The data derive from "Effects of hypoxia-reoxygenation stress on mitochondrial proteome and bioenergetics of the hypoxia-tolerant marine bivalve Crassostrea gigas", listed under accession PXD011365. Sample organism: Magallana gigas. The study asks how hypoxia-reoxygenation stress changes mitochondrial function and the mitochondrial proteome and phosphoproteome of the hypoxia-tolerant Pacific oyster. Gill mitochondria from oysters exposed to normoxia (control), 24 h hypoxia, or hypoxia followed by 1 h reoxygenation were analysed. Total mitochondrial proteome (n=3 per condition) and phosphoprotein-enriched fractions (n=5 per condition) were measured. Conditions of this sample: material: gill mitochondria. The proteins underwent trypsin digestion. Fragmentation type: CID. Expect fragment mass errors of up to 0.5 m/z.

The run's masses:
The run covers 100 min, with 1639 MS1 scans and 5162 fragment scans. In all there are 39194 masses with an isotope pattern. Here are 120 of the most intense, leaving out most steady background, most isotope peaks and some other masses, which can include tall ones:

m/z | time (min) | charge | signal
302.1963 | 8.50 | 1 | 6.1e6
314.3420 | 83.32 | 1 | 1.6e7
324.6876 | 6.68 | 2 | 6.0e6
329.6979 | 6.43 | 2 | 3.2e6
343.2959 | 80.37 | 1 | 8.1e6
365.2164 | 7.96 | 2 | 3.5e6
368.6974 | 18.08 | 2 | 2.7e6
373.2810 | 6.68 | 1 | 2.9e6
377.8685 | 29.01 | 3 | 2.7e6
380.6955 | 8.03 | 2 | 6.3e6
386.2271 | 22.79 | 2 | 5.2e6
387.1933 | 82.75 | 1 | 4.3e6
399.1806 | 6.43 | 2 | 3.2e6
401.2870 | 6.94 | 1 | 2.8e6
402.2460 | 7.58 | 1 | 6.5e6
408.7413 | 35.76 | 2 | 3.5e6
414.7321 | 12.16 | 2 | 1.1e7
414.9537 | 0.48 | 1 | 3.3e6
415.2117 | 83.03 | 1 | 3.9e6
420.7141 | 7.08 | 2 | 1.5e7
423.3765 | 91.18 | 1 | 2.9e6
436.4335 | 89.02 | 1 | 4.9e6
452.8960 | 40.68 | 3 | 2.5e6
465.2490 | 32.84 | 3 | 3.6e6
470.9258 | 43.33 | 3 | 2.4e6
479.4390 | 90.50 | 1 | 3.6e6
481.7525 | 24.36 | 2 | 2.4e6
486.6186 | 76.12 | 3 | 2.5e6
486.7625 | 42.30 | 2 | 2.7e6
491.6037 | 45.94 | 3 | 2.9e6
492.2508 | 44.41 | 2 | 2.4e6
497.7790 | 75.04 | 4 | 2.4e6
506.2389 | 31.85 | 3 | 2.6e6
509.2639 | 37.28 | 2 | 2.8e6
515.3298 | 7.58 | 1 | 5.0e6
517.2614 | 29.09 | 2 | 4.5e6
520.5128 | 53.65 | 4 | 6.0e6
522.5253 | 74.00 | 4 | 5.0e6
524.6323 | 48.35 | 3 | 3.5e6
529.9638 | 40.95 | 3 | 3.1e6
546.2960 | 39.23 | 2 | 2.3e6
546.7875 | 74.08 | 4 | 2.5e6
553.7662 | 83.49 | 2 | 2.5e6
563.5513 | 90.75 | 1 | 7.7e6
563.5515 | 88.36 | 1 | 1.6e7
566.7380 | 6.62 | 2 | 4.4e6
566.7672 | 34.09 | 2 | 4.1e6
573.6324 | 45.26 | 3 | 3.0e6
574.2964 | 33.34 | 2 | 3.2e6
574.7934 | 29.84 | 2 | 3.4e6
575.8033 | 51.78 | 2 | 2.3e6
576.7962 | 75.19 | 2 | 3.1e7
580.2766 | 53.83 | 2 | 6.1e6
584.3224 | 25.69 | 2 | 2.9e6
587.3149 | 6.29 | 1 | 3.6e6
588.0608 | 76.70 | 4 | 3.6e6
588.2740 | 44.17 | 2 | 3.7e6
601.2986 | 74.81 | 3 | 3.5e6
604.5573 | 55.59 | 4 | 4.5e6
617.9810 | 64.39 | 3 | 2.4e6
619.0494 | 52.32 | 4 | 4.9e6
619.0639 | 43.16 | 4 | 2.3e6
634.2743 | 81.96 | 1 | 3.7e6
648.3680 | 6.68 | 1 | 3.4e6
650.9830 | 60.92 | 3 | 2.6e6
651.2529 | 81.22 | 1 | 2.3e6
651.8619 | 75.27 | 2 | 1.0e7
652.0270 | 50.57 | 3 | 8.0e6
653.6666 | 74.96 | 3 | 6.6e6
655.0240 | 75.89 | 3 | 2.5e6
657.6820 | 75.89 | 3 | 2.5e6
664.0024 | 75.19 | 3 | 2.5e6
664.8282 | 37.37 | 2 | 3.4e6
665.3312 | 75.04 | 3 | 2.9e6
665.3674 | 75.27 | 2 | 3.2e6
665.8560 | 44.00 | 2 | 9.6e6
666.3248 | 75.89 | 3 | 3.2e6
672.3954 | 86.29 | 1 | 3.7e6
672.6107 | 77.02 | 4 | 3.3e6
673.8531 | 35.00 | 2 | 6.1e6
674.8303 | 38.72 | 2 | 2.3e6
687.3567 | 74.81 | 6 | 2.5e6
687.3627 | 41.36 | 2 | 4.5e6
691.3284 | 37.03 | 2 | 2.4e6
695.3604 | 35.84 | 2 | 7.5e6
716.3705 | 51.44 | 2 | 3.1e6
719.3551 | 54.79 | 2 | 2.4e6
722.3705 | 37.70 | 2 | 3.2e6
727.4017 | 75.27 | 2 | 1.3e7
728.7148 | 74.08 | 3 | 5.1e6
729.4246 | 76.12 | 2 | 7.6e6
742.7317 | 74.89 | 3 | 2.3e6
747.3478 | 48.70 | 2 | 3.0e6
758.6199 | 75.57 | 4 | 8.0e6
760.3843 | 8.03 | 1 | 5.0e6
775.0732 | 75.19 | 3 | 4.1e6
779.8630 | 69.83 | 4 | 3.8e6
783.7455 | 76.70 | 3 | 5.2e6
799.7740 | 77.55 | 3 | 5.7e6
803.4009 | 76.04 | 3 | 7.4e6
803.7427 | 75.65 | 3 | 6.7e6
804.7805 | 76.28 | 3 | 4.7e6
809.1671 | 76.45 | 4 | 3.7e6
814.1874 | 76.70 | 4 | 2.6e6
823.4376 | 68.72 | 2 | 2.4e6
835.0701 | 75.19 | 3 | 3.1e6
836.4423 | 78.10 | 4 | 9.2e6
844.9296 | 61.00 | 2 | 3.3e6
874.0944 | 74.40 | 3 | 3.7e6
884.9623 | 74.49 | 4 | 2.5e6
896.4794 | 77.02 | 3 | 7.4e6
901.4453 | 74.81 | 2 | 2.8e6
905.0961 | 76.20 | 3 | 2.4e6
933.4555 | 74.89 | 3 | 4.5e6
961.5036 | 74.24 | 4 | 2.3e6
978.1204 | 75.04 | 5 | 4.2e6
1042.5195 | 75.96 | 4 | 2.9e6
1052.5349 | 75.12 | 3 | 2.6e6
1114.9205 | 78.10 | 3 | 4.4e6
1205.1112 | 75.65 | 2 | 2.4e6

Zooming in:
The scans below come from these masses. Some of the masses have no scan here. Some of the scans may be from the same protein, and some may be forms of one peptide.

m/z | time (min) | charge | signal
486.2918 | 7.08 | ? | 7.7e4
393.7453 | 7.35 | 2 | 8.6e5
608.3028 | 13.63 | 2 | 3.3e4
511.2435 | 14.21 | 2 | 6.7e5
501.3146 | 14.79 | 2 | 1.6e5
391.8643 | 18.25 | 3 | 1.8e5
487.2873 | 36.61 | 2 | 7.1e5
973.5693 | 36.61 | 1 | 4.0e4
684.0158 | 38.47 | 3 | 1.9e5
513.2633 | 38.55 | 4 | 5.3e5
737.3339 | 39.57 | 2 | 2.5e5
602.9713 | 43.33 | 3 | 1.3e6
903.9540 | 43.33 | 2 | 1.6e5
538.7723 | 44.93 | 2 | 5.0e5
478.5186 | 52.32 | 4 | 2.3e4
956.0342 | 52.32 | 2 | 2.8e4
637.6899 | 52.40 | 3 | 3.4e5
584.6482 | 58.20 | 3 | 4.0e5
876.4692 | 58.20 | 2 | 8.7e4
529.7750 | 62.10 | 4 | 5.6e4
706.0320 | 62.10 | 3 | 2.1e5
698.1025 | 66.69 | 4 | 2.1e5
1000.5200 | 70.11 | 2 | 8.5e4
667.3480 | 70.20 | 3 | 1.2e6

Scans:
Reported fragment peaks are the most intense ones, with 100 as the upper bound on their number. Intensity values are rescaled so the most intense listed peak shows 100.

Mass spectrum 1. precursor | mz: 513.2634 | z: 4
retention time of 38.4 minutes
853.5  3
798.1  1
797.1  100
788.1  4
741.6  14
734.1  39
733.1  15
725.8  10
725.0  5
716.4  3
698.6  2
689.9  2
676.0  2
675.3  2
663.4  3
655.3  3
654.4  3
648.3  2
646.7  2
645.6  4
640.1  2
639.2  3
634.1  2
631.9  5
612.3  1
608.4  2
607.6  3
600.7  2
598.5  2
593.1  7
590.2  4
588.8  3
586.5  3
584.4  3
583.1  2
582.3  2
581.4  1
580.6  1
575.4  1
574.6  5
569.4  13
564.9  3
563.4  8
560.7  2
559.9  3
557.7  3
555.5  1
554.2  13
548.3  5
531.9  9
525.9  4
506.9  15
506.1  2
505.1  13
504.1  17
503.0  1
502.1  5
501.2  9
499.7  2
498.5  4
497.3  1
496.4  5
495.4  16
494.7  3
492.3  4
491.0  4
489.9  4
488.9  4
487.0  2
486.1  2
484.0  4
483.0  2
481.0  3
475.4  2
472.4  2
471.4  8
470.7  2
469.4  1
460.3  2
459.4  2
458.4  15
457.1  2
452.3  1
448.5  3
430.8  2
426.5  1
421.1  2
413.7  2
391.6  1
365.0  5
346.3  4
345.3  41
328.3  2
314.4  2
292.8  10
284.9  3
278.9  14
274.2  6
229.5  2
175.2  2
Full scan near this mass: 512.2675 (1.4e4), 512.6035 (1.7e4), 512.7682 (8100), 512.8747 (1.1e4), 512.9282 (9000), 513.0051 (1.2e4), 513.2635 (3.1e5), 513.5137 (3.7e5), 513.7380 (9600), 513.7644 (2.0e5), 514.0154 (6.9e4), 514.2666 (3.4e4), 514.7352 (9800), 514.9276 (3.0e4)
Ion assignments:
175.2: y1 +R
274.2: y2 +V
345.3: y3 +A
458.4: y4 +I
586.5: y5 +Q
734.1: y13^2+
471.4: b4
584.4: b5 +I
292.8: b5^2+
733.1: b13^2+
797.1: b14^2+ +Q
531.9: b14^3+
569.4: y5-17 or b15^3+
472.4: b4 isotope
Rank 1: SRNLIADEHPESDQIAVR
Est. probability: 0.99
Source protein: Spectrin beta chain (CGI_10013845, K1QFR9, Magallana gigas)

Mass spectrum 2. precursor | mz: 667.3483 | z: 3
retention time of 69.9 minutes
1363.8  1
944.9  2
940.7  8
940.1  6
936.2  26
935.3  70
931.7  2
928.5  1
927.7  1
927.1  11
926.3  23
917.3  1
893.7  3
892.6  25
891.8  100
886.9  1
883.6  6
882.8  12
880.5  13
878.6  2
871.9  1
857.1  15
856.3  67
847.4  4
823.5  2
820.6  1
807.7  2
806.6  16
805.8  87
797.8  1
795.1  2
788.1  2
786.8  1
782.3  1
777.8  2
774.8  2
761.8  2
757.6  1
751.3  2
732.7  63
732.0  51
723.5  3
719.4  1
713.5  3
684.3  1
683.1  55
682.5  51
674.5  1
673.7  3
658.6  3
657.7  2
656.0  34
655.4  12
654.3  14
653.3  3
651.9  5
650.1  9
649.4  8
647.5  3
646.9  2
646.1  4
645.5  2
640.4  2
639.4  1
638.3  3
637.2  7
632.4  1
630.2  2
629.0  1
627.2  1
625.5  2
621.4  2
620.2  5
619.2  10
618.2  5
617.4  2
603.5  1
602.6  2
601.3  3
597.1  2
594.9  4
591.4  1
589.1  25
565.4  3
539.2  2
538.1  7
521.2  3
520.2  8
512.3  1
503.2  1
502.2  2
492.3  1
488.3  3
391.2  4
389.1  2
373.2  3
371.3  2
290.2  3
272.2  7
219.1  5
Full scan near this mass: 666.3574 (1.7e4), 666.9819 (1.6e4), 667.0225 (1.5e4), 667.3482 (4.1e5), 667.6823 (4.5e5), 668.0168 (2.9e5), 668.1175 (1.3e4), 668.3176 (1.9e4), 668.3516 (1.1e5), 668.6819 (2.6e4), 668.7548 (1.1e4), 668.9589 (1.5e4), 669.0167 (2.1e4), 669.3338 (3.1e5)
Ion assignments:
654.3: y11^2+
682.5: y12^2+ +G
732.0: y13^2+ +V
805.8: y14^2+ +F
856.3: y15^2+ +T
891.8: y16^2+ +A
935.3: y17^2+ +S
219.1: b2 +MS
290.2: b3 +A
391.2: b4 +T
538.1: b5 +F
637.2: b6 +V
272.2: b3-18
373.2: b4-18
520.2: b5-18
619.2: b6-18
882.8: y16-18^2+ or y16-17^2+
926.3: y17-18^2+ or y17-17^2+
521.2: b5-18 isotope
539.2: b5 isotope
620.2: b6-18 isotope
638.3: b6 isotope
Rank 1: MSATFVGNSTAIQELFKR
Est. probability: 0.99
Source protein: a variant or close relative of Tubulin beta chain (Q5NT88, Magallana gigas)

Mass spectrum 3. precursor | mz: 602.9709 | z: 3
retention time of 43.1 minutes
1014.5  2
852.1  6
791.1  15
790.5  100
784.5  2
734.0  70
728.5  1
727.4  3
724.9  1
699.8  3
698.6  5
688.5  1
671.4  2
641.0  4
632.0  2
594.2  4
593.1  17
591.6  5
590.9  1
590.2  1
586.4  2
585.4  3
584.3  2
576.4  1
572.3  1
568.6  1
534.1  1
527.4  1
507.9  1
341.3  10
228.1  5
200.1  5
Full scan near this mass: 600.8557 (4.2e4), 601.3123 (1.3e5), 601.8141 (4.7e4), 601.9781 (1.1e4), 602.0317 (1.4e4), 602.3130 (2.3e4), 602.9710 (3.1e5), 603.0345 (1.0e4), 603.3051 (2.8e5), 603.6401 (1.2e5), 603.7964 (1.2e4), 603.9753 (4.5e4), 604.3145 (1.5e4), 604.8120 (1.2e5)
Relative to scan 1, this peptide measures about 243.13 Da lighter. Shared peaks include that scan's y13^2+. Shifted by that mass: that scan's b4 to 228.1 (b2 here), b5 to 341.3 (b3 here).
Ion assignments:
1014.5: y9
641.0: y11^2+ +EH
698.6: y12^2+ +D
734.0: y13^2+ +A
790.5: y14^2+ +I
228.1: b2 +NL
341.3: b3 +I
200.1: a2
Rank 1: NLIADEHPESDQIAVR
Est. probability: 0.90
Source protein: Spectrin beta chain (CGI_10013845, K1QFR9, Magallana gigas)

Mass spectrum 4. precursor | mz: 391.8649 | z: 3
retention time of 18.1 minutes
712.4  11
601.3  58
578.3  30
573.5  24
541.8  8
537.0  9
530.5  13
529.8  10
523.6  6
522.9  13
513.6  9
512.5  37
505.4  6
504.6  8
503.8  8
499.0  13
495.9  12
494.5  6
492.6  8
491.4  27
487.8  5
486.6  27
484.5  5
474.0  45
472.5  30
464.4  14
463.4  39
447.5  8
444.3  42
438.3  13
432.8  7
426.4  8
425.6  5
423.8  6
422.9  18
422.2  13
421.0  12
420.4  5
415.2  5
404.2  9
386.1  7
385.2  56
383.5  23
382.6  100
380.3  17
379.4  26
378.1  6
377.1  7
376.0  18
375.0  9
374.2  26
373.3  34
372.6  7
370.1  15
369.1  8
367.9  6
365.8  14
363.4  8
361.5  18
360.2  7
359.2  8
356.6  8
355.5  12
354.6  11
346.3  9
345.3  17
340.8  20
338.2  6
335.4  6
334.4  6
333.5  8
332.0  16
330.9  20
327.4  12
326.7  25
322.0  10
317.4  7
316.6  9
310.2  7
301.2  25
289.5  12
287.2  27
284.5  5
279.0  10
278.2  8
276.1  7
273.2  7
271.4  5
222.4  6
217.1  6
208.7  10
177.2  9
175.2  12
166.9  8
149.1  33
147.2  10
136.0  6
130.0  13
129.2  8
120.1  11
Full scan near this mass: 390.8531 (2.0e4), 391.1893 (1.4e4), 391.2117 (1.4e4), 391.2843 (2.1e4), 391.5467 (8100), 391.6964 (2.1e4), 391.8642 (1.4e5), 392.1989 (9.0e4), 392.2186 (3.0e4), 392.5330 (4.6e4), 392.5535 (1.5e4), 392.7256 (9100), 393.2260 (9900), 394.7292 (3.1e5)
Ion assignments:
147.2: y1 +K
276.1: y2 +E
373.3: y3 +P
573.5: y5 +VT
287.2: y5^2+
330.9: y6^2+ +S
379.4: y7^2+ +P
472.5: y8^2+ +W
522.9: y9^2+ +T
601.3: b5
301.2: b5^2+
Rank 1: ETWPSVTPEK
Est. probability: 0.95
Source protein: Uncharacterized protein (CGI_10006982, K1QF18, Magallana gigas)

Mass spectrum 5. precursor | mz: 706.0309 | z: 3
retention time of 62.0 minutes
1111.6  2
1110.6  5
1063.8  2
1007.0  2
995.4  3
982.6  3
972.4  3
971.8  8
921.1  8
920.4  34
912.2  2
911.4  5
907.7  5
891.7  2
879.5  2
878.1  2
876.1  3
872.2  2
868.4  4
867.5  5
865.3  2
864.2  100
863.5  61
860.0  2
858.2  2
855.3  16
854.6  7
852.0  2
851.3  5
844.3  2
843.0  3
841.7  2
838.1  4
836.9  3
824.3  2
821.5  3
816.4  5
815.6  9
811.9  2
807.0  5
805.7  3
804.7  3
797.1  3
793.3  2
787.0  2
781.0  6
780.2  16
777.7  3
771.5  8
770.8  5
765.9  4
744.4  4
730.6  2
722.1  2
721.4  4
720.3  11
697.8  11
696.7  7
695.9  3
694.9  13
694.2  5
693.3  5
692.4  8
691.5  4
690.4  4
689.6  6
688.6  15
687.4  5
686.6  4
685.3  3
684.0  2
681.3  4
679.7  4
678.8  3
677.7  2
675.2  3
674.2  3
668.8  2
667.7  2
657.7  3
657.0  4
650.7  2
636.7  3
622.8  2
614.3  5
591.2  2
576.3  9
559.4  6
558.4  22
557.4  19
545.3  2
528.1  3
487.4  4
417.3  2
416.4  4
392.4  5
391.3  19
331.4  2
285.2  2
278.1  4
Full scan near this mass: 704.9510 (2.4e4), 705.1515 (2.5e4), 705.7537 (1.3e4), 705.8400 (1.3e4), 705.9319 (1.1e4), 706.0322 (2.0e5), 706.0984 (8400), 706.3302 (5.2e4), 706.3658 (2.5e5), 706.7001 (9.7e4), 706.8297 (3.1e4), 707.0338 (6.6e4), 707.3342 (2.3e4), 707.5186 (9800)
Ion assignments:
416.4: y3 +LQR
487.4: y4 +A
558.4: y5 +A
744.4: y7 +SV
863.5: y16^2+
576.3: y16^3+
920.4: y17^2+ +I
278.1: b2 +NY
391.3: b3 +I
780.2: b14^2+
815.6: b15^2+ +A
855.3: y16-17^2+ or y8-17
392.4: b3 isotope
559.4: y5 isotope
Rank 1: NYIPDELGRDAQSVAALQR
Est. probability: 0.99
Source protein: Spectrin beta chain (CGI_10013845, K1QFR9, Magallana gigas)

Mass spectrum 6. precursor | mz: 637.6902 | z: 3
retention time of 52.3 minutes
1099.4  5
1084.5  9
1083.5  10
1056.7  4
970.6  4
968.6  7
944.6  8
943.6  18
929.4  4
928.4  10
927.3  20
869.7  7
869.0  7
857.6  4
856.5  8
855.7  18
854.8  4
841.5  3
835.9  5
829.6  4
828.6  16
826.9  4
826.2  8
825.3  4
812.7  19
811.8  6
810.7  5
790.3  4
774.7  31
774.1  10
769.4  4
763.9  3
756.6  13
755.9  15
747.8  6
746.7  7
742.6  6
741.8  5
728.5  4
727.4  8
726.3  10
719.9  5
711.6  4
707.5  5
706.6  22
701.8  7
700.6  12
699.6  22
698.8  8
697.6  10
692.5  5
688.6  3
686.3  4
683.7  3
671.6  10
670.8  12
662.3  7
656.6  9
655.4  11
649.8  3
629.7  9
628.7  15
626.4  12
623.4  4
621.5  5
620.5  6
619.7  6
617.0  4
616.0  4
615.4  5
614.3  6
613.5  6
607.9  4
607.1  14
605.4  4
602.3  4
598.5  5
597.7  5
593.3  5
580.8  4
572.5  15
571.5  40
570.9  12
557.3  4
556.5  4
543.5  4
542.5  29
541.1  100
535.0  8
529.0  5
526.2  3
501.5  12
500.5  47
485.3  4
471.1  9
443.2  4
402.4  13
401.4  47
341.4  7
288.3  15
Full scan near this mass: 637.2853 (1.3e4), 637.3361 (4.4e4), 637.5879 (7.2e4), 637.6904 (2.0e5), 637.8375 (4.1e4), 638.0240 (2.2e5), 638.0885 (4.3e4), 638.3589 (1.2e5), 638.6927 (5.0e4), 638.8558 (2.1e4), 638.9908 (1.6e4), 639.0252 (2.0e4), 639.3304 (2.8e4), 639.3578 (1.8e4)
Ion assignments:
288.3: y2 +LR
401.4: y3 +I
500.5: y4 +V
571.5: y5 +A
699.6: y6 +Q
828.6: y7 +E
943.6: y8 +D
1056.7: y9 +L
529.0: y9^2+
742.6: y13^2+
556.5: b5
655.4: b6 +V
855.7: b8 +AE
968.6: b9 +L
1083.5: b10 +D
542.5: b10^2+
607.1: b11^2+ +E
670.8: b12^2+ +Q
706.6: b13^2+ +A
755.9: b14^2+ +V
812.7: b15^2+ +I
697.6: b13-18^2+
402.4: y3 isotope
501.5: y4 isotope
572.5: y5 isotope
700.6: y6 isotope
829.6: y7 isotope
856.5: b8 isotope
944.6: y8 isotope
Rank 1: IKEGQVAELDEQAVILR
Est. probability: 0.99
Source protein: Spectrin beta chain (CGI_10013845, K1QFR9, Magallana gigas)

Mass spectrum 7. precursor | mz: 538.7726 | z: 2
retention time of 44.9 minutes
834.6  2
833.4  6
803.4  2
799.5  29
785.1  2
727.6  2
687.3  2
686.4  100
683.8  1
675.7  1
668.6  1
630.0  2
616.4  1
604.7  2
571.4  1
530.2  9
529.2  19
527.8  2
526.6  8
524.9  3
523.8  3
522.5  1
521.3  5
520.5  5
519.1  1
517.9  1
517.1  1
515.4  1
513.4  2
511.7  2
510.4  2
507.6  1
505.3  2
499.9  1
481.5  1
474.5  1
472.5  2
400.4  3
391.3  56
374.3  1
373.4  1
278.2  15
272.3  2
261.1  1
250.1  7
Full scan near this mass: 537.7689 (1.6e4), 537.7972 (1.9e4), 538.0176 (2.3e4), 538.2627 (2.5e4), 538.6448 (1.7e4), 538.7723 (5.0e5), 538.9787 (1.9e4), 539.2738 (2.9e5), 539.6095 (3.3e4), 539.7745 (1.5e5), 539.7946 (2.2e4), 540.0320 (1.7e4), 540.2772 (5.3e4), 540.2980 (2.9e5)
Relative to scan 5, this peptide measures about 1039.54 Da lighter. Shared peaks include that scan's b2 and b3. Moved by the same mass, divided by the ion's charge: that scan's y17^2+ to 400.4 (y7^2+ here).
Ion assignments:
686.4: y6
799.5: y7 +I
400.4: y7^2+
278.2: b2 +NY
391.3: b3 +I
250.1: a2
687.3: y6 isotope
Rank 1: NYIPDELGR
Est. probability: 0.98
Source protein: Spectrin beta chain (CGI_10013845, K1QFR9, Magallana gigas)

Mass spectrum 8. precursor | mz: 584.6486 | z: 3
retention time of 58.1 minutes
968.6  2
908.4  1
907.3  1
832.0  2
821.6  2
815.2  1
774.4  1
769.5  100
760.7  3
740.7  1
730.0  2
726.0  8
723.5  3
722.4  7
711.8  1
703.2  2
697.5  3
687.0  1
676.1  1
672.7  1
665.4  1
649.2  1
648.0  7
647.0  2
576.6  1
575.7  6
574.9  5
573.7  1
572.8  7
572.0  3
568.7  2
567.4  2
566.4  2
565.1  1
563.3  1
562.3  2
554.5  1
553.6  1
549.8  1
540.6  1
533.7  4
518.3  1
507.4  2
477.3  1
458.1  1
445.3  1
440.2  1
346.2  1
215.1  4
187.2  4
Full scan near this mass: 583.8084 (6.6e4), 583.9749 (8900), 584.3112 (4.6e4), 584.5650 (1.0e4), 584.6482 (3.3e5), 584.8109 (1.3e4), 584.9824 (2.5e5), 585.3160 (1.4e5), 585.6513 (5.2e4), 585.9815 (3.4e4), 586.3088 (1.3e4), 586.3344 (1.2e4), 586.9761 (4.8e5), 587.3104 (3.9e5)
Ion assignments:
726.0: y6
533.7: y9^2+ +LIN
697.5: y12^2+ +VDL
769.5: y14^2+ +SG
572.8: b6
573.7: b6 isotope
Rank 1: DVSGVDLLINNHQSLK
Est. probability: 0.99
Source protein: Spectrin beta chain (CGI_10013845, K1QFR9, Magallana gigas)

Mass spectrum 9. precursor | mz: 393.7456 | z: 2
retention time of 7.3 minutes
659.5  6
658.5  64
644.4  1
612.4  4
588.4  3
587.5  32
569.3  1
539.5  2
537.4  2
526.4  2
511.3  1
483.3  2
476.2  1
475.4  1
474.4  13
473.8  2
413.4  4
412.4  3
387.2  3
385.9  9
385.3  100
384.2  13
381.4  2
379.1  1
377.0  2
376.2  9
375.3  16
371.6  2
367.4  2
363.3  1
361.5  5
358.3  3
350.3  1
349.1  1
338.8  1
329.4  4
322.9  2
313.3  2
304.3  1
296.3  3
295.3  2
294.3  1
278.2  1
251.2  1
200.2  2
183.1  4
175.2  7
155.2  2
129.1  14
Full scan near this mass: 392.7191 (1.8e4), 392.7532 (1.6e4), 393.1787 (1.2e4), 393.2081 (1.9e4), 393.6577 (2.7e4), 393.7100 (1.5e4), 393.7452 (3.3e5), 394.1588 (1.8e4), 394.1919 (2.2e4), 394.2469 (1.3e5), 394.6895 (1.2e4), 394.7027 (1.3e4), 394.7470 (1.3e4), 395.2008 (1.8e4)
Ion assignments:
175.2: y1 +R
375.3: y3 +AE
474.4: y4 +V
587.5: y5 +L
658.5: y6 +A
313.3: b3 +KAL
412.4: b4 +V
612.4: b6 +AE
358.3: y3-17
183.1: b2-17
295.3: b3-18
296.3: b3-17
475.4: y4 isotope
588.4: y5 isotope
659.5: y6 isotope
Rank 1: KALVAER
Est. probability: 0.90
Source protein: Spectrin beta chain (CGI_10013845, K1QFR9, Magallana gigas)

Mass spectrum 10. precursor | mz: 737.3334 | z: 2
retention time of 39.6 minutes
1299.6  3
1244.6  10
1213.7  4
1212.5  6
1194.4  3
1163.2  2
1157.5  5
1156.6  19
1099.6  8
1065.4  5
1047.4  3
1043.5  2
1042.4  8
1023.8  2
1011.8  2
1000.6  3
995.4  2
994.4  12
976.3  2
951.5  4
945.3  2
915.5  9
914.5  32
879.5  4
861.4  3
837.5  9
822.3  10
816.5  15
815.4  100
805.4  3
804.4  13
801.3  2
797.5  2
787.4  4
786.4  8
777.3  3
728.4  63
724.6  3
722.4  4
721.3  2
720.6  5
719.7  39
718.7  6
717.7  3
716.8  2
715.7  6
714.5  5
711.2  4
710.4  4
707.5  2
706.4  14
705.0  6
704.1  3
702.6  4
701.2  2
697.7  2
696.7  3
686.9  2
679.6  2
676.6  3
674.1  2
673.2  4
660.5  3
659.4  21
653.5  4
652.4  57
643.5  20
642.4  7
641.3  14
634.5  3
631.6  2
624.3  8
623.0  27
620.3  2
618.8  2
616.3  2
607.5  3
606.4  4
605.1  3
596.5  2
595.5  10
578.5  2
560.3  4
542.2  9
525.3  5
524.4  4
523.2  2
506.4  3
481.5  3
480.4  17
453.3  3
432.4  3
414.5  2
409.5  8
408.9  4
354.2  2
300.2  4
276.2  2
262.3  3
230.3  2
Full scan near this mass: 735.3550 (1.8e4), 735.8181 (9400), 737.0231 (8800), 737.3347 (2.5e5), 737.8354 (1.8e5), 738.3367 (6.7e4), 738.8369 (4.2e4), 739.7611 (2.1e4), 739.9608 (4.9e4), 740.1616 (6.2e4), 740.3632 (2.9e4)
Ion assignments: nothing assigned
Rank 1: unidentified

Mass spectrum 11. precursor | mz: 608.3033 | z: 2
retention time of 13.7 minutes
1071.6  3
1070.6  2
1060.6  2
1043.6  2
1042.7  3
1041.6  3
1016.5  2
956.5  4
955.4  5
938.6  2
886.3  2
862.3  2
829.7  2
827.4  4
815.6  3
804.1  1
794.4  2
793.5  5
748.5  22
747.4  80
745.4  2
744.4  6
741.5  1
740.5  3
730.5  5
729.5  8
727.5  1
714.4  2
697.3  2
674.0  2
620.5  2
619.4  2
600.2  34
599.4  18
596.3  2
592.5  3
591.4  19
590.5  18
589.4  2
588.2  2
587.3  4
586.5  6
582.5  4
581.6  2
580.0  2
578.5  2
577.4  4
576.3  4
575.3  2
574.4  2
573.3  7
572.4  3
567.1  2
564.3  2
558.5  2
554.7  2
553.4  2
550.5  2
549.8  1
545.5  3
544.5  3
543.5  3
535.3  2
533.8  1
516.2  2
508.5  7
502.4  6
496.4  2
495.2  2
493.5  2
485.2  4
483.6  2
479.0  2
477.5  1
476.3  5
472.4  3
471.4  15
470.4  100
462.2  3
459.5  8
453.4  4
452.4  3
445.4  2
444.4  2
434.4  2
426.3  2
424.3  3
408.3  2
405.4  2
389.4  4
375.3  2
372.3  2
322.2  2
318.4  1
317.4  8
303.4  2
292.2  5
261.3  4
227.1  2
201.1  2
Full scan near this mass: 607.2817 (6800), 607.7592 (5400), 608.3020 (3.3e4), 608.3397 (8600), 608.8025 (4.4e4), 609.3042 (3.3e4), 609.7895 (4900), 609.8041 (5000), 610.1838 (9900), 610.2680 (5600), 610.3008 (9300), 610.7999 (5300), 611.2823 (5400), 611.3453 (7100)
Ion assignments:
261.3: y2 +NK
389.4: y3 +Q
502.4: y4 +L
744.4: y6 +NQ
815.6: y7 +A
201.1: b2 +AE
586.5: b6
827.4: b8 +QL
955.4: b9 +Q
697.3: b7-17
599.4: parent-18^2+
600.2: parent-17^2+
745.4: y6 isotope
Rank 1: AEEAANQLQNK
Est. probability: 0.99
Source protein: Laminin subunit beta-1 (A0A8W8MMB2, Magallana gigas)

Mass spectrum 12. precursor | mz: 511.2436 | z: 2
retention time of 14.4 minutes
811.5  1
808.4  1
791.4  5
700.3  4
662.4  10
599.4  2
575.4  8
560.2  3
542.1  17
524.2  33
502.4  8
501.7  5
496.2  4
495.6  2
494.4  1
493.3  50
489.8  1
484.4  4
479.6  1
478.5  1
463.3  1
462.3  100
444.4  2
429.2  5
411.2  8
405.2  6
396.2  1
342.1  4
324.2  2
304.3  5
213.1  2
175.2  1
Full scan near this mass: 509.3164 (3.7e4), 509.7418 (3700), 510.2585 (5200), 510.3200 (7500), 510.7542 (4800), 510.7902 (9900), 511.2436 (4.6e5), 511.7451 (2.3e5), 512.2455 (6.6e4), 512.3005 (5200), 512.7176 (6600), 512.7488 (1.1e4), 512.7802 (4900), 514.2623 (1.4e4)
Ion assignments:
175.2: y1 +R
304.3: y2 +E
405.2: y3 +T
462.3: y4 +G
575.4: y5 +I
662.4: y6 +S
791.4: y7 +E
560.2: b5
444.4: y4-18
342.1: b3-18
429.2: b4-18
599.4: b6-18
700.3: b7-18
502.4: parent-18^2+
463.3: y4 isotope
Rank 1: ETESIGTER
Est. probability: 0.99
Source protein: Spectrin beta chain (CGI_10013845, K1QFR9, Magallana gigas)

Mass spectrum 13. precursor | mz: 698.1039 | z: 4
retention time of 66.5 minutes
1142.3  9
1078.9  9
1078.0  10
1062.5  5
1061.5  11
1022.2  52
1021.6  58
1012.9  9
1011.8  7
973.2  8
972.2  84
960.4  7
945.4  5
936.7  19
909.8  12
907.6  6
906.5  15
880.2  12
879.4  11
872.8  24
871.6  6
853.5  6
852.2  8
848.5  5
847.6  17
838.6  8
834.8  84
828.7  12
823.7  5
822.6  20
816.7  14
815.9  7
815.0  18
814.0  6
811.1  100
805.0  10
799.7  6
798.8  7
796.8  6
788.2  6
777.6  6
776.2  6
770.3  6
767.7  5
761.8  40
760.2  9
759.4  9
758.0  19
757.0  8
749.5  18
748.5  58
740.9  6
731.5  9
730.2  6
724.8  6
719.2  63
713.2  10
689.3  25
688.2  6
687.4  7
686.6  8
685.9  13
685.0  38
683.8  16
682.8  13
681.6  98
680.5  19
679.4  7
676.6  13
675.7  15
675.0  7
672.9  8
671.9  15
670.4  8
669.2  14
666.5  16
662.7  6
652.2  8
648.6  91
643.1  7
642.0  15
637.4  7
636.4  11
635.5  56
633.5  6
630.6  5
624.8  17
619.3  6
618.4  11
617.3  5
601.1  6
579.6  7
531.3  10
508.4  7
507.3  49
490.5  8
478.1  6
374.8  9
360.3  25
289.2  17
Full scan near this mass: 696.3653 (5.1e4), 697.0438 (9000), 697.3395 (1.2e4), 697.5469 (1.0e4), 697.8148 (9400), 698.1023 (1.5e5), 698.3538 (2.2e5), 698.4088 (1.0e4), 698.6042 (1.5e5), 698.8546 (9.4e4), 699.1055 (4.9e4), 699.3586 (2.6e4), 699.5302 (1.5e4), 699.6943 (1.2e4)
Ion assignments:
289.2: y2 +NR
360.3: y3 +A
507.3: y4 +F
635.5: y5 +Q
748.5: y6 +L
374.8: y6^2+
847.6: y7 +V
816.7: y14^2+
852.2: y15^2+ +A
909.8: y16^2+ +D
871.6: b8
879.4: b16^2+
936.7: b17^2+ +N
972.2: b18^2+ +A
648.6: b18^3+
1021.6: b19^2+ +V
681.6: b19^3+
1078.0: b20^2+ +L
719.2: b20^3+
1142.3: b21^2+ +Q
761.8: b21^3+
811.1: b22^3+ +F
834.8: b23^3+ +A
508.4: y4 isotope
636.4: y5 isotope
749.5: y6 isotope
848.5: y7 isotope
Rank 1: AHEAFITTTDANDEKINAVLQFANR
Est. probability: 0.99
Source protein: Spectrin beta chain (CGI_10013845, K1QFR9, Magallana gigas)

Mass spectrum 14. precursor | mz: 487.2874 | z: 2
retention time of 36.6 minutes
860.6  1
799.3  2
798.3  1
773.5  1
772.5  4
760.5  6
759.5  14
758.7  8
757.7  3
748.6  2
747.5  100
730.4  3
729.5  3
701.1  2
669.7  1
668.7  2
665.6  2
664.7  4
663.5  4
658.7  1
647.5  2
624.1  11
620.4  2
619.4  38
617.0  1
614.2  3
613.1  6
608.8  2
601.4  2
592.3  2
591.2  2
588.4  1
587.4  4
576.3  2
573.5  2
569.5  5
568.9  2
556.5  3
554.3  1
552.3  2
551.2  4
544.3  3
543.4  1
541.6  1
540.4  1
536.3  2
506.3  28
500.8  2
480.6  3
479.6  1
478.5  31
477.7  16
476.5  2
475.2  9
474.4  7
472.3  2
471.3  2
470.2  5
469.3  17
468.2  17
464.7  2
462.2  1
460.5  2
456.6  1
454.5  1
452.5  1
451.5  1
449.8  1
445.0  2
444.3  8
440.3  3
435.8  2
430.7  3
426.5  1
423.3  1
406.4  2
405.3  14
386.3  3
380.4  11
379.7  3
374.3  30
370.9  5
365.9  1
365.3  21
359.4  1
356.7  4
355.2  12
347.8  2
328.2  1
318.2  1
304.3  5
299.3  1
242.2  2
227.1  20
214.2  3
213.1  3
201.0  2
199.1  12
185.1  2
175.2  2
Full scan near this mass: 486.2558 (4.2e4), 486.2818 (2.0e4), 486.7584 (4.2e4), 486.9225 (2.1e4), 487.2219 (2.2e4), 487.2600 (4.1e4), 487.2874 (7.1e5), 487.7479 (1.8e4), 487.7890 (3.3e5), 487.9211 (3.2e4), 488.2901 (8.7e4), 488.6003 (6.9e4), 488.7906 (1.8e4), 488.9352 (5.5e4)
Ion assignments:
175.2: y1 +R
304.3: y2 +E
405.3: y3 +T
506.3: y4 +T
619.4: y5 +L
747.5: y6 +Q
374.3: y6^2+
227.1: b2 +LI
355.2: b3 +Q
468.2: b4 +L
569.5: b5 +T
601.4: y5-18
729.5: y6-18
365.3: y6-18^2+
199.1: a2
478.5: parent-18^2+
406.4: y3 isotope
620.4: y5 isotope
748.6: y6 isotope
Rank 1: LIQLTTER
Est. probability: 0.99
Source protein: Spectrin beta chain (CGI_10013845, K1QFR9, Magallana gigas)

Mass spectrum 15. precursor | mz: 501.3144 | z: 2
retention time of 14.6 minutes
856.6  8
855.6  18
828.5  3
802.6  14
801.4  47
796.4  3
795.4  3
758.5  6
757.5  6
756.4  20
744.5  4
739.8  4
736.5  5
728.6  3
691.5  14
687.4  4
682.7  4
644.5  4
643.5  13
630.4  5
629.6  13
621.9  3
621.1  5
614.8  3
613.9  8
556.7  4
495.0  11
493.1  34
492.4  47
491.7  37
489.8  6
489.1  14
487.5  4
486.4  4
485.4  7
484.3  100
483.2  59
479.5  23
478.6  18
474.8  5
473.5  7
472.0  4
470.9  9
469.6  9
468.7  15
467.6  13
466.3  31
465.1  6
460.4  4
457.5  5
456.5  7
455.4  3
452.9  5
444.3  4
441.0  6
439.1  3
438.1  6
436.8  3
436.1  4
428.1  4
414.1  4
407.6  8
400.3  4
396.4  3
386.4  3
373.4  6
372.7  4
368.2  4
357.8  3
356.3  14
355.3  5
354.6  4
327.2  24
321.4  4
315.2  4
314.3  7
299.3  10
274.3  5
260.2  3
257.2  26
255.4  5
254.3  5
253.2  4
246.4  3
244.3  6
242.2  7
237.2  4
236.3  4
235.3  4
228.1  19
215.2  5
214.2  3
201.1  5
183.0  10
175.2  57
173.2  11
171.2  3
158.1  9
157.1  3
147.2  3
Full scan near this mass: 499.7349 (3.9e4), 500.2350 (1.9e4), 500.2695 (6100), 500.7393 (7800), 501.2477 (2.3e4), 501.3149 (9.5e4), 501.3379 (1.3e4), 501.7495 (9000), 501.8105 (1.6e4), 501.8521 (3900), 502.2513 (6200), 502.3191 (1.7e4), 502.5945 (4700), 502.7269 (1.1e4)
Ion assignments: nothing assigned
Rank 1: not identified

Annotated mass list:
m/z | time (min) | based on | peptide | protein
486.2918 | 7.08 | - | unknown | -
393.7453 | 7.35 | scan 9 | KALVAER | Spectrin beta chain (K1QFR9)
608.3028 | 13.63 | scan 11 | AEEAANQLQNK | Laminin subunit beta-1 (A0A8W8MMB2)
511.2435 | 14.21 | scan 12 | ETESIGTER | Spectrin beta chain (K1QFR9)
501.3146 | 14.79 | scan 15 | unknown | -
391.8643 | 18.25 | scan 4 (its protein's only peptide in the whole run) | ETWPSVTPEK | Uncharacterized protein (K1QF18) (rests on one peptide)
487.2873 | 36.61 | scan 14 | LIQLTTER | Spectrin beta chain (K1QFR9)
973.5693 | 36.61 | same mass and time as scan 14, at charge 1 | LIQLTTER | Spectrin beta chain (K1QFR9)
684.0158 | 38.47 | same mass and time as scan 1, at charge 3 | SRNLIADEHPESDQIAVR | Spectrin beta chain (K1QFR9)
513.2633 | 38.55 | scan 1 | SRNLIADEHPESDQIAVR | Spectrin beta chain (K1QFR9)
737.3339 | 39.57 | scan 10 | unknown | -
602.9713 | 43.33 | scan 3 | NLIADEHPESDQIAVR | Spectrin beta chain (K1QFR9)
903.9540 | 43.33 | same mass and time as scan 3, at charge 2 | NLIADEHPESDQIAVR | Spectrin beta chain (K1QFR9)
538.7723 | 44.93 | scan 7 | NYIPDELGR | Spectrin beta chain (K1QFR9)
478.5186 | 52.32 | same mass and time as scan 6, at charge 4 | IKEGQVAELDEQAVILR | Spectrin beta chain (K1QFR9)
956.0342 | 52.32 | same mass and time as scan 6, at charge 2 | IKEGQVAELDEQAVILR | Spectrin beta chain (K1QFR9)
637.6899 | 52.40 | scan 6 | IKEGQVAELDEQAVILR | Spectrin beta chain (K1QFR9)
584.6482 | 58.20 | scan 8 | DVSGVDLLINNHQSLK | Spectrin beta chain (K1QFR9)
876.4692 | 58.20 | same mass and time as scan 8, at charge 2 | DVSGVDLLINNHQSLK | Spectrin beta chain (K1QFR9)
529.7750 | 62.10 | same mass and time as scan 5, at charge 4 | NYIPDELGRDAQSVAALQR | Spectrin beta chain (K1QFR9)
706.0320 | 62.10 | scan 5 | NYIPDELGRDAQSVAALQR | Spectrin beta chain (K1QFR9)
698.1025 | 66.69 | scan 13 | AHEAFITTTDANDEKINAVLQFANR | Spectrin beta chain (K1QFR9)
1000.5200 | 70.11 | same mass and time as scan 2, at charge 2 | MSATFVGNSTAIQELFKR | a variant or close relative of Tubulin beta chain (Q5NT88)
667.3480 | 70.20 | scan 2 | MSATFVGNSTAIQELFKR | a variant or close relative of Tubulin beta chain (Q5NT88)

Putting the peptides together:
- Scans 1, 3, 5, 6, 7, 8, 9, 12, 13 and 14: 10 peptides of Spectrin beta chain (CGI_10013845, K1QFR9, Magallana gigas). These scans cover residues 1205-1229, 1427-1443, 1457-1463, 1651-1668, 1742-1750, 1822-1840, 1938-1953 and 1988-1995 of its 2419 residues.